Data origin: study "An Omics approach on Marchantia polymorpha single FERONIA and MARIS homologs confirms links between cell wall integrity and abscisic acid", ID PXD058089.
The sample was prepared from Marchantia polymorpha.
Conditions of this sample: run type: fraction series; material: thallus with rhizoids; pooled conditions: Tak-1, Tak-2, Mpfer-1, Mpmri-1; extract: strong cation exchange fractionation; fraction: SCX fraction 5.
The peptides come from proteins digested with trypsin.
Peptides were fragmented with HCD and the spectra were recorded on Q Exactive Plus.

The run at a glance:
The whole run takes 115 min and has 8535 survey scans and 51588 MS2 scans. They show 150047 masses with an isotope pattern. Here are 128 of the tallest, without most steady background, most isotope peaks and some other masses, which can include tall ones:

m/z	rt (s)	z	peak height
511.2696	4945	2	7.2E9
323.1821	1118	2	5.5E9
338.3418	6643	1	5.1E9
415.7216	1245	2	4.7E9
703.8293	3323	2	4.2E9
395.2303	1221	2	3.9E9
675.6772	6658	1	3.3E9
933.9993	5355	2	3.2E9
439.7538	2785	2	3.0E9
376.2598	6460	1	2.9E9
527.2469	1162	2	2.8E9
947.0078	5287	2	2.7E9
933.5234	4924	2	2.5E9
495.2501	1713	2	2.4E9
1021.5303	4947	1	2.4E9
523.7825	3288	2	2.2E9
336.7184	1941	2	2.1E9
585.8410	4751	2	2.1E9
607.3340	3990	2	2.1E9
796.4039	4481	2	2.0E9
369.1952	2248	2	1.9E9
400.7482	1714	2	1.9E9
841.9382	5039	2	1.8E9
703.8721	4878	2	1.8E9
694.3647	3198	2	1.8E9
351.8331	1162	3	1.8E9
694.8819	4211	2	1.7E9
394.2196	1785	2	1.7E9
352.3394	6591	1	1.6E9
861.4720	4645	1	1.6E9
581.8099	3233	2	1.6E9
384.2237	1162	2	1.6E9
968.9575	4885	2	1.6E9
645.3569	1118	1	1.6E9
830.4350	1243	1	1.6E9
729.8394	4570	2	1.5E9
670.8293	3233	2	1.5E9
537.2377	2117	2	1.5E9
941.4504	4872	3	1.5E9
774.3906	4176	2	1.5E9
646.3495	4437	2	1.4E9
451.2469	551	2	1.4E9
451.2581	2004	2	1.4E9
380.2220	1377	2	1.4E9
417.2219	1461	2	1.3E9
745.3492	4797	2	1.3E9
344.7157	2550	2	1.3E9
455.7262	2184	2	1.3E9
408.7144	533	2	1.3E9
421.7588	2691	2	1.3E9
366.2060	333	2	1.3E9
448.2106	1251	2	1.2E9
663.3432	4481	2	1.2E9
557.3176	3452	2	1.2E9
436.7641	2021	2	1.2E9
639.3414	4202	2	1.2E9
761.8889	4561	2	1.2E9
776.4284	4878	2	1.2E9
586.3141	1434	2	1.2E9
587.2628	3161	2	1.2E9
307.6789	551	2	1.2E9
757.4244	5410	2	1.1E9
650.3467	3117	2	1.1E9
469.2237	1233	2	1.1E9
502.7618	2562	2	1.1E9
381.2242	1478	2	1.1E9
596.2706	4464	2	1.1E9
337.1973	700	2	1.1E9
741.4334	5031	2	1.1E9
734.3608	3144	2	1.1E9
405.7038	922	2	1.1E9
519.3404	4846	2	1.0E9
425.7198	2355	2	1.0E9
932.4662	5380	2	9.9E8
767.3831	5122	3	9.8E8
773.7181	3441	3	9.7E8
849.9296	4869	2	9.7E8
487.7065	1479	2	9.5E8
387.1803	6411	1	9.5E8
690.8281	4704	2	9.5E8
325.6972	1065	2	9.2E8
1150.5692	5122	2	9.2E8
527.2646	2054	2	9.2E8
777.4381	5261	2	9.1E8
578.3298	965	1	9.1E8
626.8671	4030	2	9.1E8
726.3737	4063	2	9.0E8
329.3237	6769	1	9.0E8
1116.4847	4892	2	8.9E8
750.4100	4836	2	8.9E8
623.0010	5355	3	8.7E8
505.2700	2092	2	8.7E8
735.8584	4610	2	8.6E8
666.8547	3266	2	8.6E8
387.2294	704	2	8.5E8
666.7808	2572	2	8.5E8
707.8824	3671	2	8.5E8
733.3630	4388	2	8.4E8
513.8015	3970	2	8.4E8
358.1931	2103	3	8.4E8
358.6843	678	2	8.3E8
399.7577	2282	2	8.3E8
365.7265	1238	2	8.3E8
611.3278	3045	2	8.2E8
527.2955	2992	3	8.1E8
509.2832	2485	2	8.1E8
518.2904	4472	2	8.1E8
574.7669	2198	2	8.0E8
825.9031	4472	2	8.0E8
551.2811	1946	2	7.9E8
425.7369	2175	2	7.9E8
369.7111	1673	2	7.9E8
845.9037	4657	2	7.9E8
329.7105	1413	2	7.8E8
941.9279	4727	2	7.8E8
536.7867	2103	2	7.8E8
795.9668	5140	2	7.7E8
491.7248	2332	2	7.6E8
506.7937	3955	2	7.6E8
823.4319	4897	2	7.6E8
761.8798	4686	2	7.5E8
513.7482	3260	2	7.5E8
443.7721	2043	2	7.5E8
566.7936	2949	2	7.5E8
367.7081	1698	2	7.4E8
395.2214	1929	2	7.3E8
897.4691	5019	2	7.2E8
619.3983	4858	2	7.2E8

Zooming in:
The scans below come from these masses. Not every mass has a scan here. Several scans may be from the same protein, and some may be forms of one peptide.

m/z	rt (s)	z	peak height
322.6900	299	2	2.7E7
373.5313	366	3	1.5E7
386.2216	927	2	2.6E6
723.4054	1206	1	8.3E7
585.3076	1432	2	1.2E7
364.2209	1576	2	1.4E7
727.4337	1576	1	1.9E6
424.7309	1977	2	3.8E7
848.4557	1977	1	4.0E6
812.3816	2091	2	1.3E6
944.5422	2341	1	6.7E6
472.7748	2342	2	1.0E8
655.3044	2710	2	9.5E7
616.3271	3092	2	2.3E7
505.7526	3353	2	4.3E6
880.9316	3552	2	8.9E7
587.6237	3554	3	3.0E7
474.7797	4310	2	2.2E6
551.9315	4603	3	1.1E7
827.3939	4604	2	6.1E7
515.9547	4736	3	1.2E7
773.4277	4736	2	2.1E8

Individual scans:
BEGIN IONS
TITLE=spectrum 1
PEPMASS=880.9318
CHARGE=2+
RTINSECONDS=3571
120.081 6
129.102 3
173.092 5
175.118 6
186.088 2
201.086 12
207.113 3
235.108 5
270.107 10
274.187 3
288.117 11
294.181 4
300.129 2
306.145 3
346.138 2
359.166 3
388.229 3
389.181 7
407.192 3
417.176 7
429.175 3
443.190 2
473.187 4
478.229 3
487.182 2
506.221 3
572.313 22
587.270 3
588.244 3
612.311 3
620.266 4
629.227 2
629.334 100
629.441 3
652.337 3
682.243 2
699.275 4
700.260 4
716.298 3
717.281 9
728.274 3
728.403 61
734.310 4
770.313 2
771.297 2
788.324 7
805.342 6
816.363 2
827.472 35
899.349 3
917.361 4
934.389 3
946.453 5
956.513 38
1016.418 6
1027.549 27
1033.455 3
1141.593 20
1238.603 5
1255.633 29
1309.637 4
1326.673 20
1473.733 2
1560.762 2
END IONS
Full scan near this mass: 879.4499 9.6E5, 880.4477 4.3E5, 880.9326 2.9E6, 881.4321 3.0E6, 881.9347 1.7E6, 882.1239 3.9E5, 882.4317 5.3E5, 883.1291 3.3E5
Candidates, best first:
  AESFANNAEVVGPSNVR (confidence 0.99)
Assigned peaks:
y6 629.334
y7 728.403
y9 956.513
y8 827.472
y12 1255.633
y10 1027.549
y5 572.313
y11 1141.593
y13 1326.673
b2 201.086
b3 288.117
b3-H2O 270.107
b7-NH3 717.281
b4-H2O 417.176
b8-NH3 788.324
immonium F 120.081
b8 805.342
y1 175.118
y12-NH3 1238.603
internal SF 235.108
a2 173.092
y13-NH3 1309.637
b9-NH3 917.361
b7 734.310
b6 620.266
y6-NH3 612.311
y3 388.229
internal SF-CO 207.113
internal SFA 306.145
b9 934.389
b5 506.221
a5 478.229
b10 1033.455
y2 274.187
b7-H2O 716.298
internal NNAE 429.175
internal AN 186.088
y15 1560.762
y14 1473.733
internal ANN 300.129

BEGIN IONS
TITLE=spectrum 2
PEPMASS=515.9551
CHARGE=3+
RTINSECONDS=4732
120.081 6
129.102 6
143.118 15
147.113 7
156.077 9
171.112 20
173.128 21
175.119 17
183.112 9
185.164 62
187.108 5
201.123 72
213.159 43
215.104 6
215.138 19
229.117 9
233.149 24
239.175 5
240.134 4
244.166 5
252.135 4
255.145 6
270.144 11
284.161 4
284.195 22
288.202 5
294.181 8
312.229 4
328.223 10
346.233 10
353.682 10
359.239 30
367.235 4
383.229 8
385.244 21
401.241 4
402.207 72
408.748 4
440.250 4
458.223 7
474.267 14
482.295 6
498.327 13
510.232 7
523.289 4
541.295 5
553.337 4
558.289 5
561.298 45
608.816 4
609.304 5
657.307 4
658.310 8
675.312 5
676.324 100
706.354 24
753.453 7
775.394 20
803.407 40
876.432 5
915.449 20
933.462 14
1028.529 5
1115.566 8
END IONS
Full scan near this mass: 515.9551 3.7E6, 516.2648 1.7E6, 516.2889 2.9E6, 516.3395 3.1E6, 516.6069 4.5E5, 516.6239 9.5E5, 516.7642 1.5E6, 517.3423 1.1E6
Candidates, best first:
  VLVTSLGTVDSDALR (confidence 0.99)
Assigned peaks:
y6 676.324
internal VT 201.123
a2 185.164
y5 561.298
b2 213.159
y3 359.239
internal VT-CO 173.128
internal LG 171.112
y9-H2O 915.449
y7 775.394
y1 175.119
internal LG-CO 143.118
y4 474.267
y9 933.462
internal VT-H2O 183.112
y6-H2O 658.310
y11-H2O 1115.566
b8-H2O 753.453
internal VD 215.104
b5-H2O 482.295
y2 288.202
y8 876.432
y11-H2O²⁺ 558.289
internal VD-CO 187.108
y10-H2O 1028.529
y12-NH3²⁺ 609.304
y12-H2O²⁺ 608.816
internal LVTS 401.241
b3 312.229

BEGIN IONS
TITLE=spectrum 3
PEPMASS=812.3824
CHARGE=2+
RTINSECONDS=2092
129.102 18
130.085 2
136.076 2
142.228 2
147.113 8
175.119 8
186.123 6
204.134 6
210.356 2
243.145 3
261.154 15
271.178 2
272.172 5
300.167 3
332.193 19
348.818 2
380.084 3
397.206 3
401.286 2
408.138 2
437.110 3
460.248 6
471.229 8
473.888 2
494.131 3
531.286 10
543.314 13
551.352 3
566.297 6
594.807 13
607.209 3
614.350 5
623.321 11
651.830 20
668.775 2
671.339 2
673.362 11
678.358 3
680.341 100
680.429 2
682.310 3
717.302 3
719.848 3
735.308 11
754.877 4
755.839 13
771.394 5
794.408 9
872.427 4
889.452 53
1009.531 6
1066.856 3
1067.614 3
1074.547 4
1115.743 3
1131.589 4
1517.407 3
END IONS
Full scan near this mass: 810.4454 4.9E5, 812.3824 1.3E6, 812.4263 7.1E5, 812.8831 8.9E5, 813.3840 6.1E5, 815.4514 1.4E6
Candidates, best first:
  LC[Trioxidation]GGGGGGKPNFAQAGGK (confidence 0.90)
Assigned peaks:
y16²⁺ 680.341
y9 889.452
y15²⁺ 651.830
y4 332.193
y1-H2O 129.102
y3 261.154
y17²⁺ 755.839
y13²⁺ 594.807
y14²⁺ 623.321
b9 735.308
y6 531.286
y1 147.113
y2 204.134
y12²⁺ 566.297
y5 460.248
y2-H2O 186.123
y9-NH3 872.427
y12 1131.589
b15²⁺ 682.310
b9-H2O 717.302
internal GGGK 300.167
b8 607.209
y7 678.358
y3-H2O 243.145
y1-NH3 130.085

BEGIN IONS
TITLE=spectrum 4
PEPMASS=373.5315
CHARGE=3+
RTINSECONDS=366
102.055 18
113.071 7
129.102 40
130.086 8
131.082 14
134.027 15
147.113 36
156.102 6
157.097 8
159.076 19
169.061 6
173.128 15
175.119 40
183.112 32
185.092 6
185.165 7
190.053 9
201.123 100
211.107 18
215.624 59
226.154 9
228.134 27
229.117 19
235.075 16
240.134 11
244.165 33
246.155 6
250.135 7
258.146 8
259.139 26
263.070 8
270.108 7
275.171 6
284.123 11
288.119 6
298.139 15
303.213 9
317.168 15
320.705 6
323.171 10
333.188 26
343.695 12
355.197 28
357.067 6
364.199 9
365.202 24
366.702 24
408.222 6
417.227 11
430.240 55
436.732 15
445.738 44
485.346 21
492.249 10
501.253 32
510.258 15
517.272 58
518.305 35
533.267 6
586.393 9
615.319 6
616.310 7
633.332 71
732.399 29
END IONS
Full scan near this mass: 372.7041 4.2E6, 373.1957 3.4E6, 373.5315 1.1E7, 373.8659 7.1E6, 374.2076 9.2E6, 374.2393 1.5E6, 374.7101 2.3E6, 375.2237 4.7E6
Candidates, best first:
  VEGTVDSQKR (confidence 0.99)
Assigned peaks:
a2 201.123
y5 633.332
y8²⁺ 445.738
y1 175.119
y4 518.305
y9-H2O²⁺ 501.253
y6 732.399
y6²⁺ 366.702
b2 229.117
b2-H2O 211.107
immonium E 102.055
y9²⁺ 510.258
y5²⁺ 317.168
y8-H2O²⁺ 436.732
y7²⁺ 417.227
y2 303.213
a3 258.146
internal EGT-H2O 270.108
y5-NH3 616.310
y5-H2O 615.319
internal EGT 288.119
y7-H2O²⁺ 408.222

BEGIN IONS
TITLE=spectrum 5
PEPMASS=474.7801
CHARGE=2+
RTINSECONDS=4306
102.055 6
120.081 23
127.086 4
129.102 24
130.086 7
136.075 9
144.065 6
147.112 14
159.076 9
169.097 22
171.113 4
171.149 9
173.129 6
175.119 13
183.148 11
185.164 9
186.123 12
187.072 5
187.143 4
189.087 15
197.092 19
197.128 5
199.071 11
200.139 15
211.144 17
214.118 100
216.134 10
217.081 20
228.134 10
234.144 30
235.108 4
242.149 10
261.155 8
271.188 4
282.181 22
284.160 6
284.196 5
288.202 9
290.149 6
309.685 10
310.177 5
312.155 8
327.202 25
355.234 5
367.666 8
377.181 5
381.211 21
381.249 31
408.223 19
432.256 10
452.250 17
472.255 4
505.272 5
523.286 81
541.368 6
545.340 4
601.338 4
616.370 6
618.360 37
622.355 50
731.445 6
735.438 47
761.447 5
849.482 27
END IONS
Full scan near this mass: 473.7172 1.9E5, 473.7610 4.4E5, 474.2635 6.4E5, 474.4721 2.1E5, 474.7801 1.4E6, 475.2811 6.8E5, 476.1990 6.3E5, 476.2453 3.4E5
Candidates, best first:
  VNLVAAFSK (confidence 0.99)
Assigned peaks:
b2 214.118
y5 523.286
y6 622.355
y7 735.438
y2 234.144
y8 849.482
b3 327.202
y1-H2O 129.102
immonium F 120.081
y3 381.211
b2-NH3 197.092
y4 452.250
internal NL-CO 200.139
y1 147.112
a2 186.123
internal VAA 242.149
internal NL 228.134
y2-H2O 216.134
y1-NH3 130.086
internal AAF 290.149
internal LVAA 355.234
b3-NH3 310.177
internal LVA 284.196
internal AAFS 377.181
y5-H2O 505.272
internal FS 235.108
internal VA 171.113

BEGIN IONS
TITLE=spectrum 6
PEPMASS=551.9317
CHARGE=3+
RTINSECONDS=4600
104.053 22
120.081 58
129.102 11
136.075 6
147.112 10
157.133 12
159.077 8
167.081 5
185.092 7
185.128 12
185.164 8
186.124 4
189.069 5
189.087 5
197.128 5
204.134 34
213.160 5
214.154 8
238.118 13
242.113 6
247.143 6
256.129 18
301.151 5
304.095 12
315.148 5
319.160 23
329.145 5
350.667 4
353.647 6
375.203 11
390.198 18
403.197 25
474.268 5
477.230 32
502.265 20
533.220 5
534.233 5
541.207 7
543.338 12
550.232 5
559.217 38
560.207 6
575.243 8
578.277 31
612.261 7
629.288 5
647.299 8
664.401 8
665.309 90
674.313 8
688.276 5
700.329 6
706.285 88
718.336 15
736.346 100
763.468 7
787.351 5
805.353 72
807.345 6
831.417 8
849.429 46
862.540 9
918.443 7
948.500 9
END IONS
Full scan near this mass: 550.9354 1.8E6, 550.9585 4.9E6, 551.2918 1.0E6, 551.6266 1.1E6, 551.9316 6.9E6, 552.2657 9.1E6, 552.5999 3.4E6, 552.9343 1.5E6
Candidates, best first:
  MGDPSAFVIASTSADGK (confidence 0.99)
Assigned peaks:
y8 736.346
y7 665.309
b7 706.285
b8 805.353
immonium F 120.081
y9 849.429
b6 559.217
y2 204.134
y5 477.230
y6 578.277
internal PSAF 403.197
y3 319.160
immonium M 104.053
internal PSAFV 502.265
internal PSA 256.129
y4 390.198
y8-H2O 718.336
internal PSA-H2O 238.118
b3 304.095
internal IA-CO 157.133
internal IA 185.128
y1-H2O 129.102
y1 147.112
y10 948.500
internal VI-CO 185.164
y7-H2O 647.299
internal SA 159.077
y9-H2O 831.417
internal PS 185.092
b6-H2O 541.207
b9 918.443
internal FV 247.143
internal ST 189.087
b7-H2O 688.276
y3-H2O 301.151
internal PS-H2O 167.081
b2 189.069
internal VI 213.160
y2-H2O 186.124

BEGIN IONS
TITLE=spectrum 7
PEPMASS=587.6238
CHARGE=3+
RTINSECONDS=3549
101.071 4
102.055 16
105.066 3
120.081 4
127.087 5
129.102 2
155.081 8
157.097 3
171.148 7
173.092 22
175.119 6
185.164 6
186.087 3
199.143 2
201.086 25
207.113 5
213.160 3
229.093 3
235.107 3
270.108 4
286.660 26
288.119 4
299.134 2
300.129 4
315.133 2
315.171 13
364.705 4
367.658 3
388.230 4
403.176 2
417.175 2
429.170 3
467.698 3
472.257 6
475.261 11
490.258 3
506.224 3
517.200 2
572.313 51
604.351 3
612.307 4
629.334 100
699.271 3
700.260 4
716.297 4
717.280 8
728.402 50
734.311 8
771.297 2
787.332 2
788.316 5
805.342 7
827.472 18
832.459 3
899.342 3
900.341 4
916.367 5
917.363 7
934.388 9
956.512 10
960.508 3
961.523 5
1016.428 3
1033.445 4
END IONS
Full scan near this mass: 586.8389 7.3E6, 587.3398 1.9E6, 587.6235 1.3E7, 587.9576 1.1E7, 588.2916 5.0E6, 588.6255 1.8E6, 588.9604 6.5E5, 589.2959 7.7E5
Same neutral mass as scan 1, in a different charge state and at about the same time. Recurring here: that scan's b9, y1, y3, y5, y6, y7, y8 and y9.
Candidates, best first:
  AESFANNAEVVGPSNVR (confidence 0.99)
Assigned peaks:
y6 629.334
y5 572.313
y7 728.402
y5²⁺ 286.660
b2 201.086
a2 173.092
y8 827.472
immonium E 102.055
y6²⁺ 315.171
y4 475.261
y9 956.512
b9 934.388
internal GP 155.081
b7-NH3 717.280
b7 734.311
b9-NH3 917.363
internal VV-CO 171.148
b8 805.342
y1 175.119
b8-NH3 788.316
internal GP-CO 127.087
internal SF-CO 207.113
b3 288.119
y6-NH3 612.307
y3 388.230
internal ANN 300.129
b7-H2O 716.297
y7²⁺ 364.705
b3-H2O 270.108
immonium F 120.081
internal VG 157.097
b10-NH3 1016.428
internal SF 235.107
internal AN 186.087
b5 506.224
internal NN 229.093
internal NNAE 429.170
internal VG-CO 129.102
b8-H2O 787.332
b4-H2O 417.175
internal VV 199.143
internal PSN 299.134

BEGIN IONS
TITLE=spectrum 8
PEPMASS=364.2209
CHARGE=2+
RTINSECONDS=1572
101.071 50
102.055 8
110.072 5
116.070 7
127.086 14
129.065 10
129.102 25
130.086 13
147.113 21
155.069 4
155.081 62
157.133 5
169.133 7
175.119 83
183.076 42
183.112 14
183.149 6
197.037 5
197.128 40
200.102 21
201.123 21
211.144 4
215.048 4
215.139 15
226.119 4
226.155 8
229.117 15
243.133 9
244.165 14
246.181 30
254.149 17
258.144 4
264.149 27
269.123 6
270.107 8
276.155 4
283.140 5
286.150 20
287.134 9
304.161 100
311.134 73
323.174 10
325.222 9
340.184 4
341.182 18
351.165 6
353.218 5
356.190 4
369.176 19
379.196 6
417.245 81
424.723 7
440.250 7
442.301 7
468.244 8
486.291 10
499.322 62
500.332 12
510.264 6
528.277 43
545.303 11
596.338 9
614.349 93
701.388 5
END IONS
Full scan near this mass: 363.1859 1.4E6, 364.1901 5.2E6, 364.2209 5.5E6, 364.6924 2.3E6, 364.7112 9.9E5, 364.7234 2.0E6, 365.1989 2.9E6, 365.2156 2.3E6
Candidates, best first:
  IDGPVVK (confidence 0.85)
  another sequence or form (confidence 0.15)
Assigned peaks:
y6 614.349
y5 499.322
y2 246.181
y1-H2O 129.102
y1 147.113
a2 201.123
internal DGPV 369.176
internal GPV 254.149
b2 229.117
y1-NH3 130.086
y6-H2O 596.338
internal DGP 270.107
y4 442.301
internal GPVV 353.218
a3 258.144

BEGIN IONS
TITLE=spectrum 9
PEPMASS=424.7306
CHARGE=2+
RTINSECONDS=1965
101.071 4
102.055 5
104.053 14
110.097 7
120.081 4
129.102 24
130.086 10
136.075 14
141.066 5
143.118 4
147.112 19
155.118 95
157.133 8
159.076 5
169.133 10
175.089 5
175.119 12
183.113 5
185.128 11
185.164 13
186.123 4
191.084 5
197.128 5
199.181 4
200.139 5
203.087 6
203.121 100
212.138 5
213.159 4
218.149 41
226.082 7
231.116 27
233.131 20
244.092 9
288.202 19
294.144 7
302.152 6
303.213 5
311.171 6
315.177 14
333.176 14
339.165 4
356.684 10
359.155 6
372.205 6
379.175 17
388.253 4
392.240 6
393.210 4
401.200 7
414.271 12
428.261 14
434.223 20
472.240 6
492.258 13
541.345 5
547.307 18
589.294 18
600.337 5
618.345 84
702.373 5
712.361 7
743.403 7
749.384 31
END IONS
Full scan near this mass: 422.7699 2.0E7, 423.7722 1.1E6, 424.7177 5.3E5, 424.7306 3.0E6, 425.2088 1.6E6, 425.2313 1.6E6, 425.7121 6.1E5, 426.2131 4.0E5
Candidates, best first:
  VMALTDAK (confidence 0.99)
Assigned peaks:
a2 203.121
y6 618.345
y2 218.149
y7 749.384
b2 231.116
y1-H2O 129.102
y4 434.223
y1 147.112
y5 547.307
y3 333.176
immonium M 104.053
internal AL 185.128
y1-NH3 130.086
internal AL-CO 157.133
internal ALTD 401.200
b3 302.152
y2-H2O 200.139
y6-H2O 600.337

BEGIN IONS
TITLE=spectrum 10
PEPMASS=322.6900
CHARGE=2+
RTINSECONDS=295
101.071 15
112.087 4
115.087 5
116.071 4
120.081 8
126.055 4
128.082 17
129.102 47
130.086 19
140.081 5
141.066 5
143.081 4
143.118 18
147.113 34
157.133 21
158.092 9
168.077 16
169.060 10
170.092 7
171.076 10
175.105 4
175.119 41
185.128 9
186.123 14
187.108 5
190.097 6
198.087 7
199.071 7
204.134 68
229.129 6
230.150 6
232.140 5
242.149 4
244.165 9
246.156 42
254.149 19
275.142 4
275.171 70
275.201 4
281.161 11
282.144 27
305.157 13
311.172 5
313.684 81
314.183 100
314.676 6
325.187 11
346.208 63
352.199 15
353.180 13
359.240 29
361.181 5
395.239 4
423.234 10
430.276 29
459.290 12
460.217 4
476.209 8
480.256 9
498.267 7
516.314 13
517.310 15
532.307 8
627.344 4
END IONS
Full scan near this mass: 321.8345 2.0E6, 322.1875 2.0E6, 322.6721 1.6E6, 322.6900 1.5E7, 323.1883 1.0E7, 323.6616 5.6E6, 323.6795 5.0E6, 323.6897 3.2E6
Candidates, best first:
  QGLAAGK (confidence 0.99)
Assigned peaks:
parent-H2O²⁺ 313.684
y3 275.171
y2 204.134
y4 346.208
y1-H2O 129.102
y1 147.113
b3-NH3 282.144
internal LA-CO 157.133
y1-NH3 130.086
b2-H2O 168.077
a1 101.071
b4-H2O 352.199
y2-H2O 186.123
y6 516.314
b4-NH3 353.180
y5 459.290
b3-H2O 281.161
b2-NH3 169.060
b5-H2O 423.234
b6-H2O 480.256
internal LA 185.128
a2 158.092
b6 498.267
y5²⁺ 230.150
internal AA-CO 115.087
y2-NH3 187.108
internal AA 143.081
internal GLA 242.149

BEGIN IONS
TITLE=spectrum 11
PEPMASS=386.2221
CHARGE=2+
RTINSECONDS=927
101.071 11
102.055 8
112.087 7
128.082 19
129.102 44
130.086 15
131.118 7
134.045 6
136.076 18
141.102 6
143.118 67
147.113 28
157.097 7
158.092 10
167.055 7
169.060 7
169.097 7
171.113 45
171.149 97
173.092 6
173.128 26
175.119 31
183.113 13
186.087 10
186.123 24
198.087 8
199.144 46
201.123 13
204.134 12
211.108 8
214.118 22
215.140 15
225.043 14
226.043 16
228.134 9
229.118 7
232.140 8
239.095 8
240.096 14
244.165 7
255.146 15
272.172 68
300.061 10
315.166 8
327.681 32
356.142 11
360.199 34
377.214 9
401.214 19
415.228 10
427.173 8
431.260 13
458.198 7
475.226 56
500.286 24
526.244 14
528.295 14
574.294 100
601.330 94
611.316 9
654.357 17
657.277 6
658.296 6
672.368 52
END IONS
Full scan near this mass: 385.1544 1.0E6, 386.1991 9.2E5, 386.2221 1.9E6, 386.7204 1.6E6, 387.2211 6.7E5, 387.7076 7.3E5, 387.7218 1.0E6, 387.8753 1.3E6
Candidates, best first:
  VATVEPR (confidence 0.99)
Assigned peaks:
y5 601.330
y2 272.172
a2 143.118
y6 672.368
b2 171.113
y6-H2O²⁺ 327.681
y1 175.119
y4 500.286
y3 401.214
y6-H2O 654.357
y2-NH3 255.146
y1-NH3 158.092
parent-H2O²⁺ 377.214
immonium E 102.055
immonium R-NH3 112.087
a3 244.165

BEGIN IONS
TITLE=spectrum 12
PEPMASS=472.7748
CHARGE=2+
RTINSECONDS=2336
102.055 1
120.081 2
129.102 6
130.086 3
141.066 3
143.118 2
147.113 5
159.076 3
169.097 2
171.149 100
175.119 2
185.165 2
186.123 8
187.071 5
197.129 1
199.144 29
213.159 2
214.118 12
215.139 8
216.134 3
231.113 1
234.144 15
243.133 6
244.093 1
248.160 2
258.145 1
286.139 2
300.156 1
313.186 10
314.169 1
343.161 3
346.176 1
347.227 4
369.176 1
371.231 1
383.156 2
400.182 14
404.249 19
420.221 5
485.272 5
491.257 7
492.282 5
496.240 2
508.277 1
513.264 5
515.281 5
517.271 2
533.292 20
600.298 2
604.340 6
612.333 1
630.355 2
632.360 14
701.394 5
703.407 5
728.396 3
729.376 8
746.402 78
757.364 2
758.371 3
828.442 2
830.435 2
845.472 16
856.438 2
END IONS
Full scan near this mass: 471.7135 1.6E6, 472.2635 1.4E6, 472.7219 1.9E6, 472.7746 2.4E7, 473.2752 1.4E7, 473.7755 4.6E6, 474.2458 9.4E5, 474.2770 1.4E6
Candidates, best first:
  VVNVEGISK (confidence 0.99)
Assigned peaks:
a2 171.149
y7 746.402
b2 199.144
y5 533.292
y4 404.249
y8 845.472
y2 234.144
internal NVEG 400.182
y6 632.360
internal VN 214.118
b3 313.186
y7-NH3 729.376
internal VN-CO 186.123
y1-H2O 129.102
y5-H2O 515.281
y1 147.113
internal EG 187.071
y3 347.227
internal EG-CO 159.076
y1-NH3 130.086
internal NVE 343.161
y7-H2O 728.396
y2-H2O 216.134
y8-NH3 828.442
internal VEG 286.139
internal EGI 300.156
immonium E 102.055
y5-H2O²⁺ 258.145

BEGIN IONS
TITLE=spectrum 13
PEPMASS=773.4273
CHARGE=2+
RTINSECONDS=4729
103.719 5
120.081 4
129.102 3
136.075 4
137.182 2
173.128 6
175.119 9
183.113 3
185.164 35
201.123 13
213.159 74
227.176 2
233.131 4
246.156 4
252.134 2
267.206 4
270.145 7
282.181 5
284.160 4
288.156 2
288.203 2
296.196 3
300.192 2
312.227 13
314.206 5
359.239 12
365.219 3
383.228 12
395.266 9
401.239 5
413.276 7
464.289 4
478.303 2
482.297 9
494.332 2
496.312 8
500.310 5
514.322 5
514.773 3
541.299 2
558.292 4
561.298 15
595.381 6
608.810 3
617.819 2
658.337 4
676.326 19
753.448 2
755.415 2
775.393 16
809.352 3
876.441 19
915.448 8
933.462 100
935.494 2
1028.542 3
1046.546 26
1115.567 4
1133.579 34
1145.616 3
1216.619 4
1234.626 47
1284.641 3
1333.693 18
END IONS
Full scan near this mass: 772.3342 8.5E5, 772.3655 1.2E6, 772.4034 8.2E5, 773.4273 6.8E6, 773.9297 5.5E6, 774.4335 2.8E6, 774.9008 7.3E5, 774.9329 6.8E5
Same neutral mass as scan 2, at another charge and at about the same time. The peaks in common include that scan's y1, y2, y3, y5, y6, y7, y8 and y9.
Candidates, best first:
  VLVTSLGTVDSDALR (confidence 0.99)
Assigned peaks:
y9 933.462
b2 213.159
y12 1234.626
a2 185.164
y11 1133.579
y10 1046.546
y8 876.441
y6 676.326
y13 1333.693
y7 775.393
y5 561.298
b3 312.227
internal VT 201.123
y3 359.239
y1 175.119
b4-H2O 395.266
b5-H2O 482.297
y9-H2O 915.448
b4 413.276
internal VTS-H2O 270.145
internal VT-CO 173.128
b6-H2O 595.381
internal LVT 314.206
internal LVTS 401.239
b5 500.310
y12-H2O 1216.619
y11-H2O²⁺ 558.292
y11-H2O 1115.567
internal LVT-H2O 296.196
y12-H2O²⁺ 608.810
y10-H2O²⁺ 514.773
y10-H2O 1028.542
internal VT-H2O 183.113
internal VTS 288.156
b8-H2O 753.448
y12²⁺ 617.819
y2 288.203

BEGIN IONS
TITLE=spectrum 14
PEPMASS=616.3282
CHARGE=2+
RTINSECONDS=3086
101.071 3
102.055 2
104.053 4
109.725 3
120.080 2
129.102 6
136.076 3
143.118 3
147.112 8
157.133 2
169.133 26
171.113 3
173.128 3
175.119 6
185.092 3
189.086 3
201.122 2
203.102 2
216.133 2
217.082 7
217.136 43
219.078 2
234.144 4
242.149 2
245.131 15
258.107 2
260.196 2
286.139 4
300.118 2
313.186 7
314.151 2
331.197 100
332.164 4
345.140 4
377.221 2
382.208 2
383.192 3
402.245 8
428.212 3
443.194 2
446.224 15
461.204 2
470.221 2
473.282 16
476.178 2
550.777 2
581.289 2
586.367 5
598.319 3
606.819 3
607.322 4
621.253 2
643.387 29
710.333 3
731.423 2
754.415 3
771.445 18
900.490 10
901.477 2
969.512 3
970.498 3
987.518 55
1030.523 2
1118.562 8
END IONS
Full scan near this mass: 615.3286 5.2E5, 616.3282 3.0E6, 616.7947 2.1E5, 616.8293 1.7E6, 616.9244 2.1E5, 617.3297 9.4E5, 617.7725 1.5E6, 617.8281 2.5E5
Candidates, best first:
  IMSEQGIAAGVR (confidence 0.99)
Assigned peaks:
y10 987.518
a2 217.136
y7 643.387
y8 771.445
y5 473.282
b2 245.131
y9 900.490
y11 1118.562
y4 402.245
internal GIAA 313.186
internal SE 217.082
y1 175.119
y6 586.367
parent-H2O²⁺ 607.322
b3 332.164
immonium M 104.053
internal SEQ 345.140
internal GI-CO 143.118
immonium Q 101.071
internal EQGI 428.212
y8-NH3 754.415
internal GI 171.113
internal SE-CO 189.086
y10-NH3 970.498
y10-H2O 969.512
internal EQ 258.107
internal MS 219.078
y11-H2O²⁺ 550.777
immonium E 102.055
b4-H2O 443.194
internal MSEQ 476.178
b3-H2O 314.151
b4 461.204
internal GIA 242.149

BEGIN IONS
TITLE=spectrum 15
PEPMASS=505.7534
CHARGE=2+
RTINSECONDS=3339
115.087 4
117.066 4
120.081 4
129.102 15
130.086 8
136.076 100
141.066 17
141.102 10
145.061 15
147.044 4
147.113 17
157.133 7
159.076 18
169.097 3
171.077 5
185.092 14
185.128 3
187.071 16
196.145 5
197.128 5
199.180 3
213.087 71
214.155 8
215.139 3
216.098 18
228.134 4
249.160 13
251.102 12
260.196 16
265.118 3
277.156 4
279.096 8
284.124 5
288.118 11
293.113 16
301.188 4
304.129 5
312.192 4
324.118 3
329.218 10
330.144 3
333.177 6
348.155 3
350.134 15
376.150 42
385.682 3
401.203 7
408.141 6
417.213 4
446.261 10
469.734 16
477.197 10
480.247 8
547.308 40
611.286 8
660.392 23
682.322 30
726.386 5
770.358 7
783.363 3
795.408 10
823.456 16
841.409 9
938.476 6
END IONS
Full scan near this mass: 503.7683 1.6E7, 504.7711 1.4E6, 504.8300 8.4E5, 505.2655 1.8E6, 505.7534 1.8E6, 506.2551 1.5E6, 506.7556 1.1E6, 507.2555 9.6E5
Candidates, best first:
  SGAIAMFGEK (confidence 0.99)
Assigned peaks:
y6 682.322
b3 216.098
y1 147.113
b2 145.061
y1-H2O 129.102
y7 795.408
y5 611.286
y4 480.247
y1-NH3 130.086
y3 333.177
immonium F 120.081
a2 117.066
Apparently also in the isolation window: ADYLTGELK, 2+, precursor 505.26. Ions: b2 187.071, y2 260.196, b3 350.134, y4 446.261, y5 547.308, y6 660.392, y7 823.456

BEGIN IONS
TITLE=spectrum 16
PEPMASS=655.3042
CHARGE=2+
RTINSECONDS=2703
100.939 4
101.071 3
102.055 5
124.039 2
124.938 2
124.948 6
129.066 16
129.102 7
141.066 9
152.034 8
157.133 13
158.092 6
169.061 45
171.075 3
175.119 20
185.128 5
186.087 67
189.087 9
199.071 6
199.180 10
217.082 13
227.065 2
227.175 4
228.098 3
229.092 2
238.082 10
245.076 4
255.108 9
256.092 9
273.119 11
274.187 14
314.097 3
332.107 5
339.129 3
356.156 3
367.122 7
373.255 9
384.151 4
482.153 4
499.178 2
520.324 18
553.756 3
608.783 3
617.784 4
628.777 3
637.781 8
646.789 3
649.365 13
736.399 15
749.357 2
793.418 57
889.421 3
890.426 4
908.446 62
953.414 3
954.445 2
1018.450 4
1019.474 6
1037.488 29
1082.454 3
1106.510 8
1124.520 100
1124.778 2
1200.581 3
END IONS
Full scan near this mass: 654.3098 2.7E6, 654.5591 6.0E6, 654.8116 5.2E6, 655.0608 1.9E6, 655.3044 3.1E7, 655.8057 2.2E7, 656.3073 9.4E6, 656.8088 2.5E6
Candidates, best first:
  GQSEDGSEFVVR (confidence 0.99)
Assigned peaks:
y10 1124.520
b2 186.087
y8 908.446
y7 793.418
b2-NH3 169.061
y9 1037.488
y1 175.119
y4 520.324
y6 736.399
y2 274.187
internal SE 217.082
y5 649.365
b3 273.119
b3-NH3 256.092
internal SE-CO 189.087
y3 373.255
b3-H2O 255.108
y10-H2O 1106.510
y9-H2O 1019.474
internal SE-H2O 199.071
a2 158.092
immonium E 102.055
internal SED 332.107
internal ED 245.076
y11-H2O²⁺ 617.784
b4-H2O 384.151
y10-H2O²⁺ 553.756
immonium Q 101.071
parent-NH3²⁺ 646.789
internal SED-H2O 314.097
internal ED-H2O 227.065
b5-H2O 499.178

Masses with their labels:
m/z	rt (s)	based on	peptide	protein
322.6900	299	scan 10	QGLAAGK	Probable alanine--tRNA ligase, chloroplastic (A0A176WPA5)
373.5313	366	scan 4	VEGTVDSQKR	Probable alanine--tRNA ligase, chloroplastic (A0A176WPA5)
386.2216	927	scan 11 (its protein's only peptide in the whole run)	VATVEPR	Potassium channel domain-containing protein (A0A176W4A8) (rests on one peptide)
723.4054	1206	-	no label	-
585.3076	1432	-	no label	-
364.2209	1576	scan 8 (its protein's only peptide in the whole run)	IDGPVVK	Fe2OG dioxygenase domain-containing protein (A0A176VIL6) (rests on one peptide)
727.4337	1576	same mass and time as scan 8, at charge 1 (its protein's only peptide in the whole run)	IDGPVVK	Fe2OG dioxygenase domain-containing protein (A0A176VIL6) (rests on one peptide)
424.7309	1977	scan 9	VMALTDAK	Probable alanine--tRNA ligase, chloroplastic (A0A176WPA5)
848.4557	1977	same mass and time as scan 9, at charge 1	VMALTDAK	Probable alanine--tRNA ligase, chloroplastic (A0A176WPA5)
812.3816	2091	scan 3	LC[Trioxidation]GGGGGGKPNFAQAGGK	Probable alanine--tRNA ligase, chloroplastic (A0A176WPA5)
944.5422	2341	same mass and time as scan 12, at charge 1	VVNVEGISK	Probable alanine--tRNA ligase, chloroplastic (A0A176WPA5)
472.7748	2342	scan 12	VVNVEGISK	Probable alanine--tRNA ligase, chloroplastic (A0A176WPA5)
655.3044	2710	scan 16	GQSEDGSEFVVR	Probable alanine--tRNA ligase, chloroplastic (A0A176WPA5)
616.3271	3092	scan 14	IMSEQGIAAGVR	Probable alanine--tRNA ligase, chloroplastic (A0A176WPA5)
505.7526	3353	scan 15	SGAIAMFGEK	Probable alanine--tRNA ligase, chloroplastic (A0A176WPA5)
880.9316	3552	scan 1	AESFANNAEVVGPSNVR	Probable alanine--tRNA ligase, chloroplastic (A0A176WPA5)
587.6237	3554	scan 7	AESFANNAEVVGPSNVR	Probable alanine--tRNA ligase, chloroplastic (A0A176WPA5)
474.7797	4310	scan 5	VNLVAAFSK	Probable alanine--tRNA ligase, chloroplastic (A0A176WPA5)
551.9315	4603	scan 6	MGDPSAFVIASTSADGK	Probable alanine--tRNA ligase, chloroplastic (A0A176WPA5)
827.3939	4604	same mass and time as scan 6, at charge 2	MGDPSAFVIASTSADGK	Probable alanine--tRNA ligase, chloroplastic (A0A176WPA5)
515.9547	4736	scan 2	VLVTSLGTVDSDALR	Probable alanine--tRNA ligase, chloroplastic (A0A176WPA5)
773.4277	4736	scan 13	VLVTSLGTVDSDALR	Probable alanine--tRNA ligase, chloroplastic (A0A176WPA5)

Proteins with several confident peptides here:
- Scans 1, 2, 3, 4, 5, 6, 7, 9, 10, 12, 13, 14, 15 and 16: 12 peptides of Probable alanine--tRNA ligase, chloroplastic (AXG93_1864s1150, A0A176WPA5). These scans cover residues 608-619, 648-657, 730-737, 739-748, 755-763, 782-793, 858-889, 899-924, 929-935 and 943-960 of its 984 residues.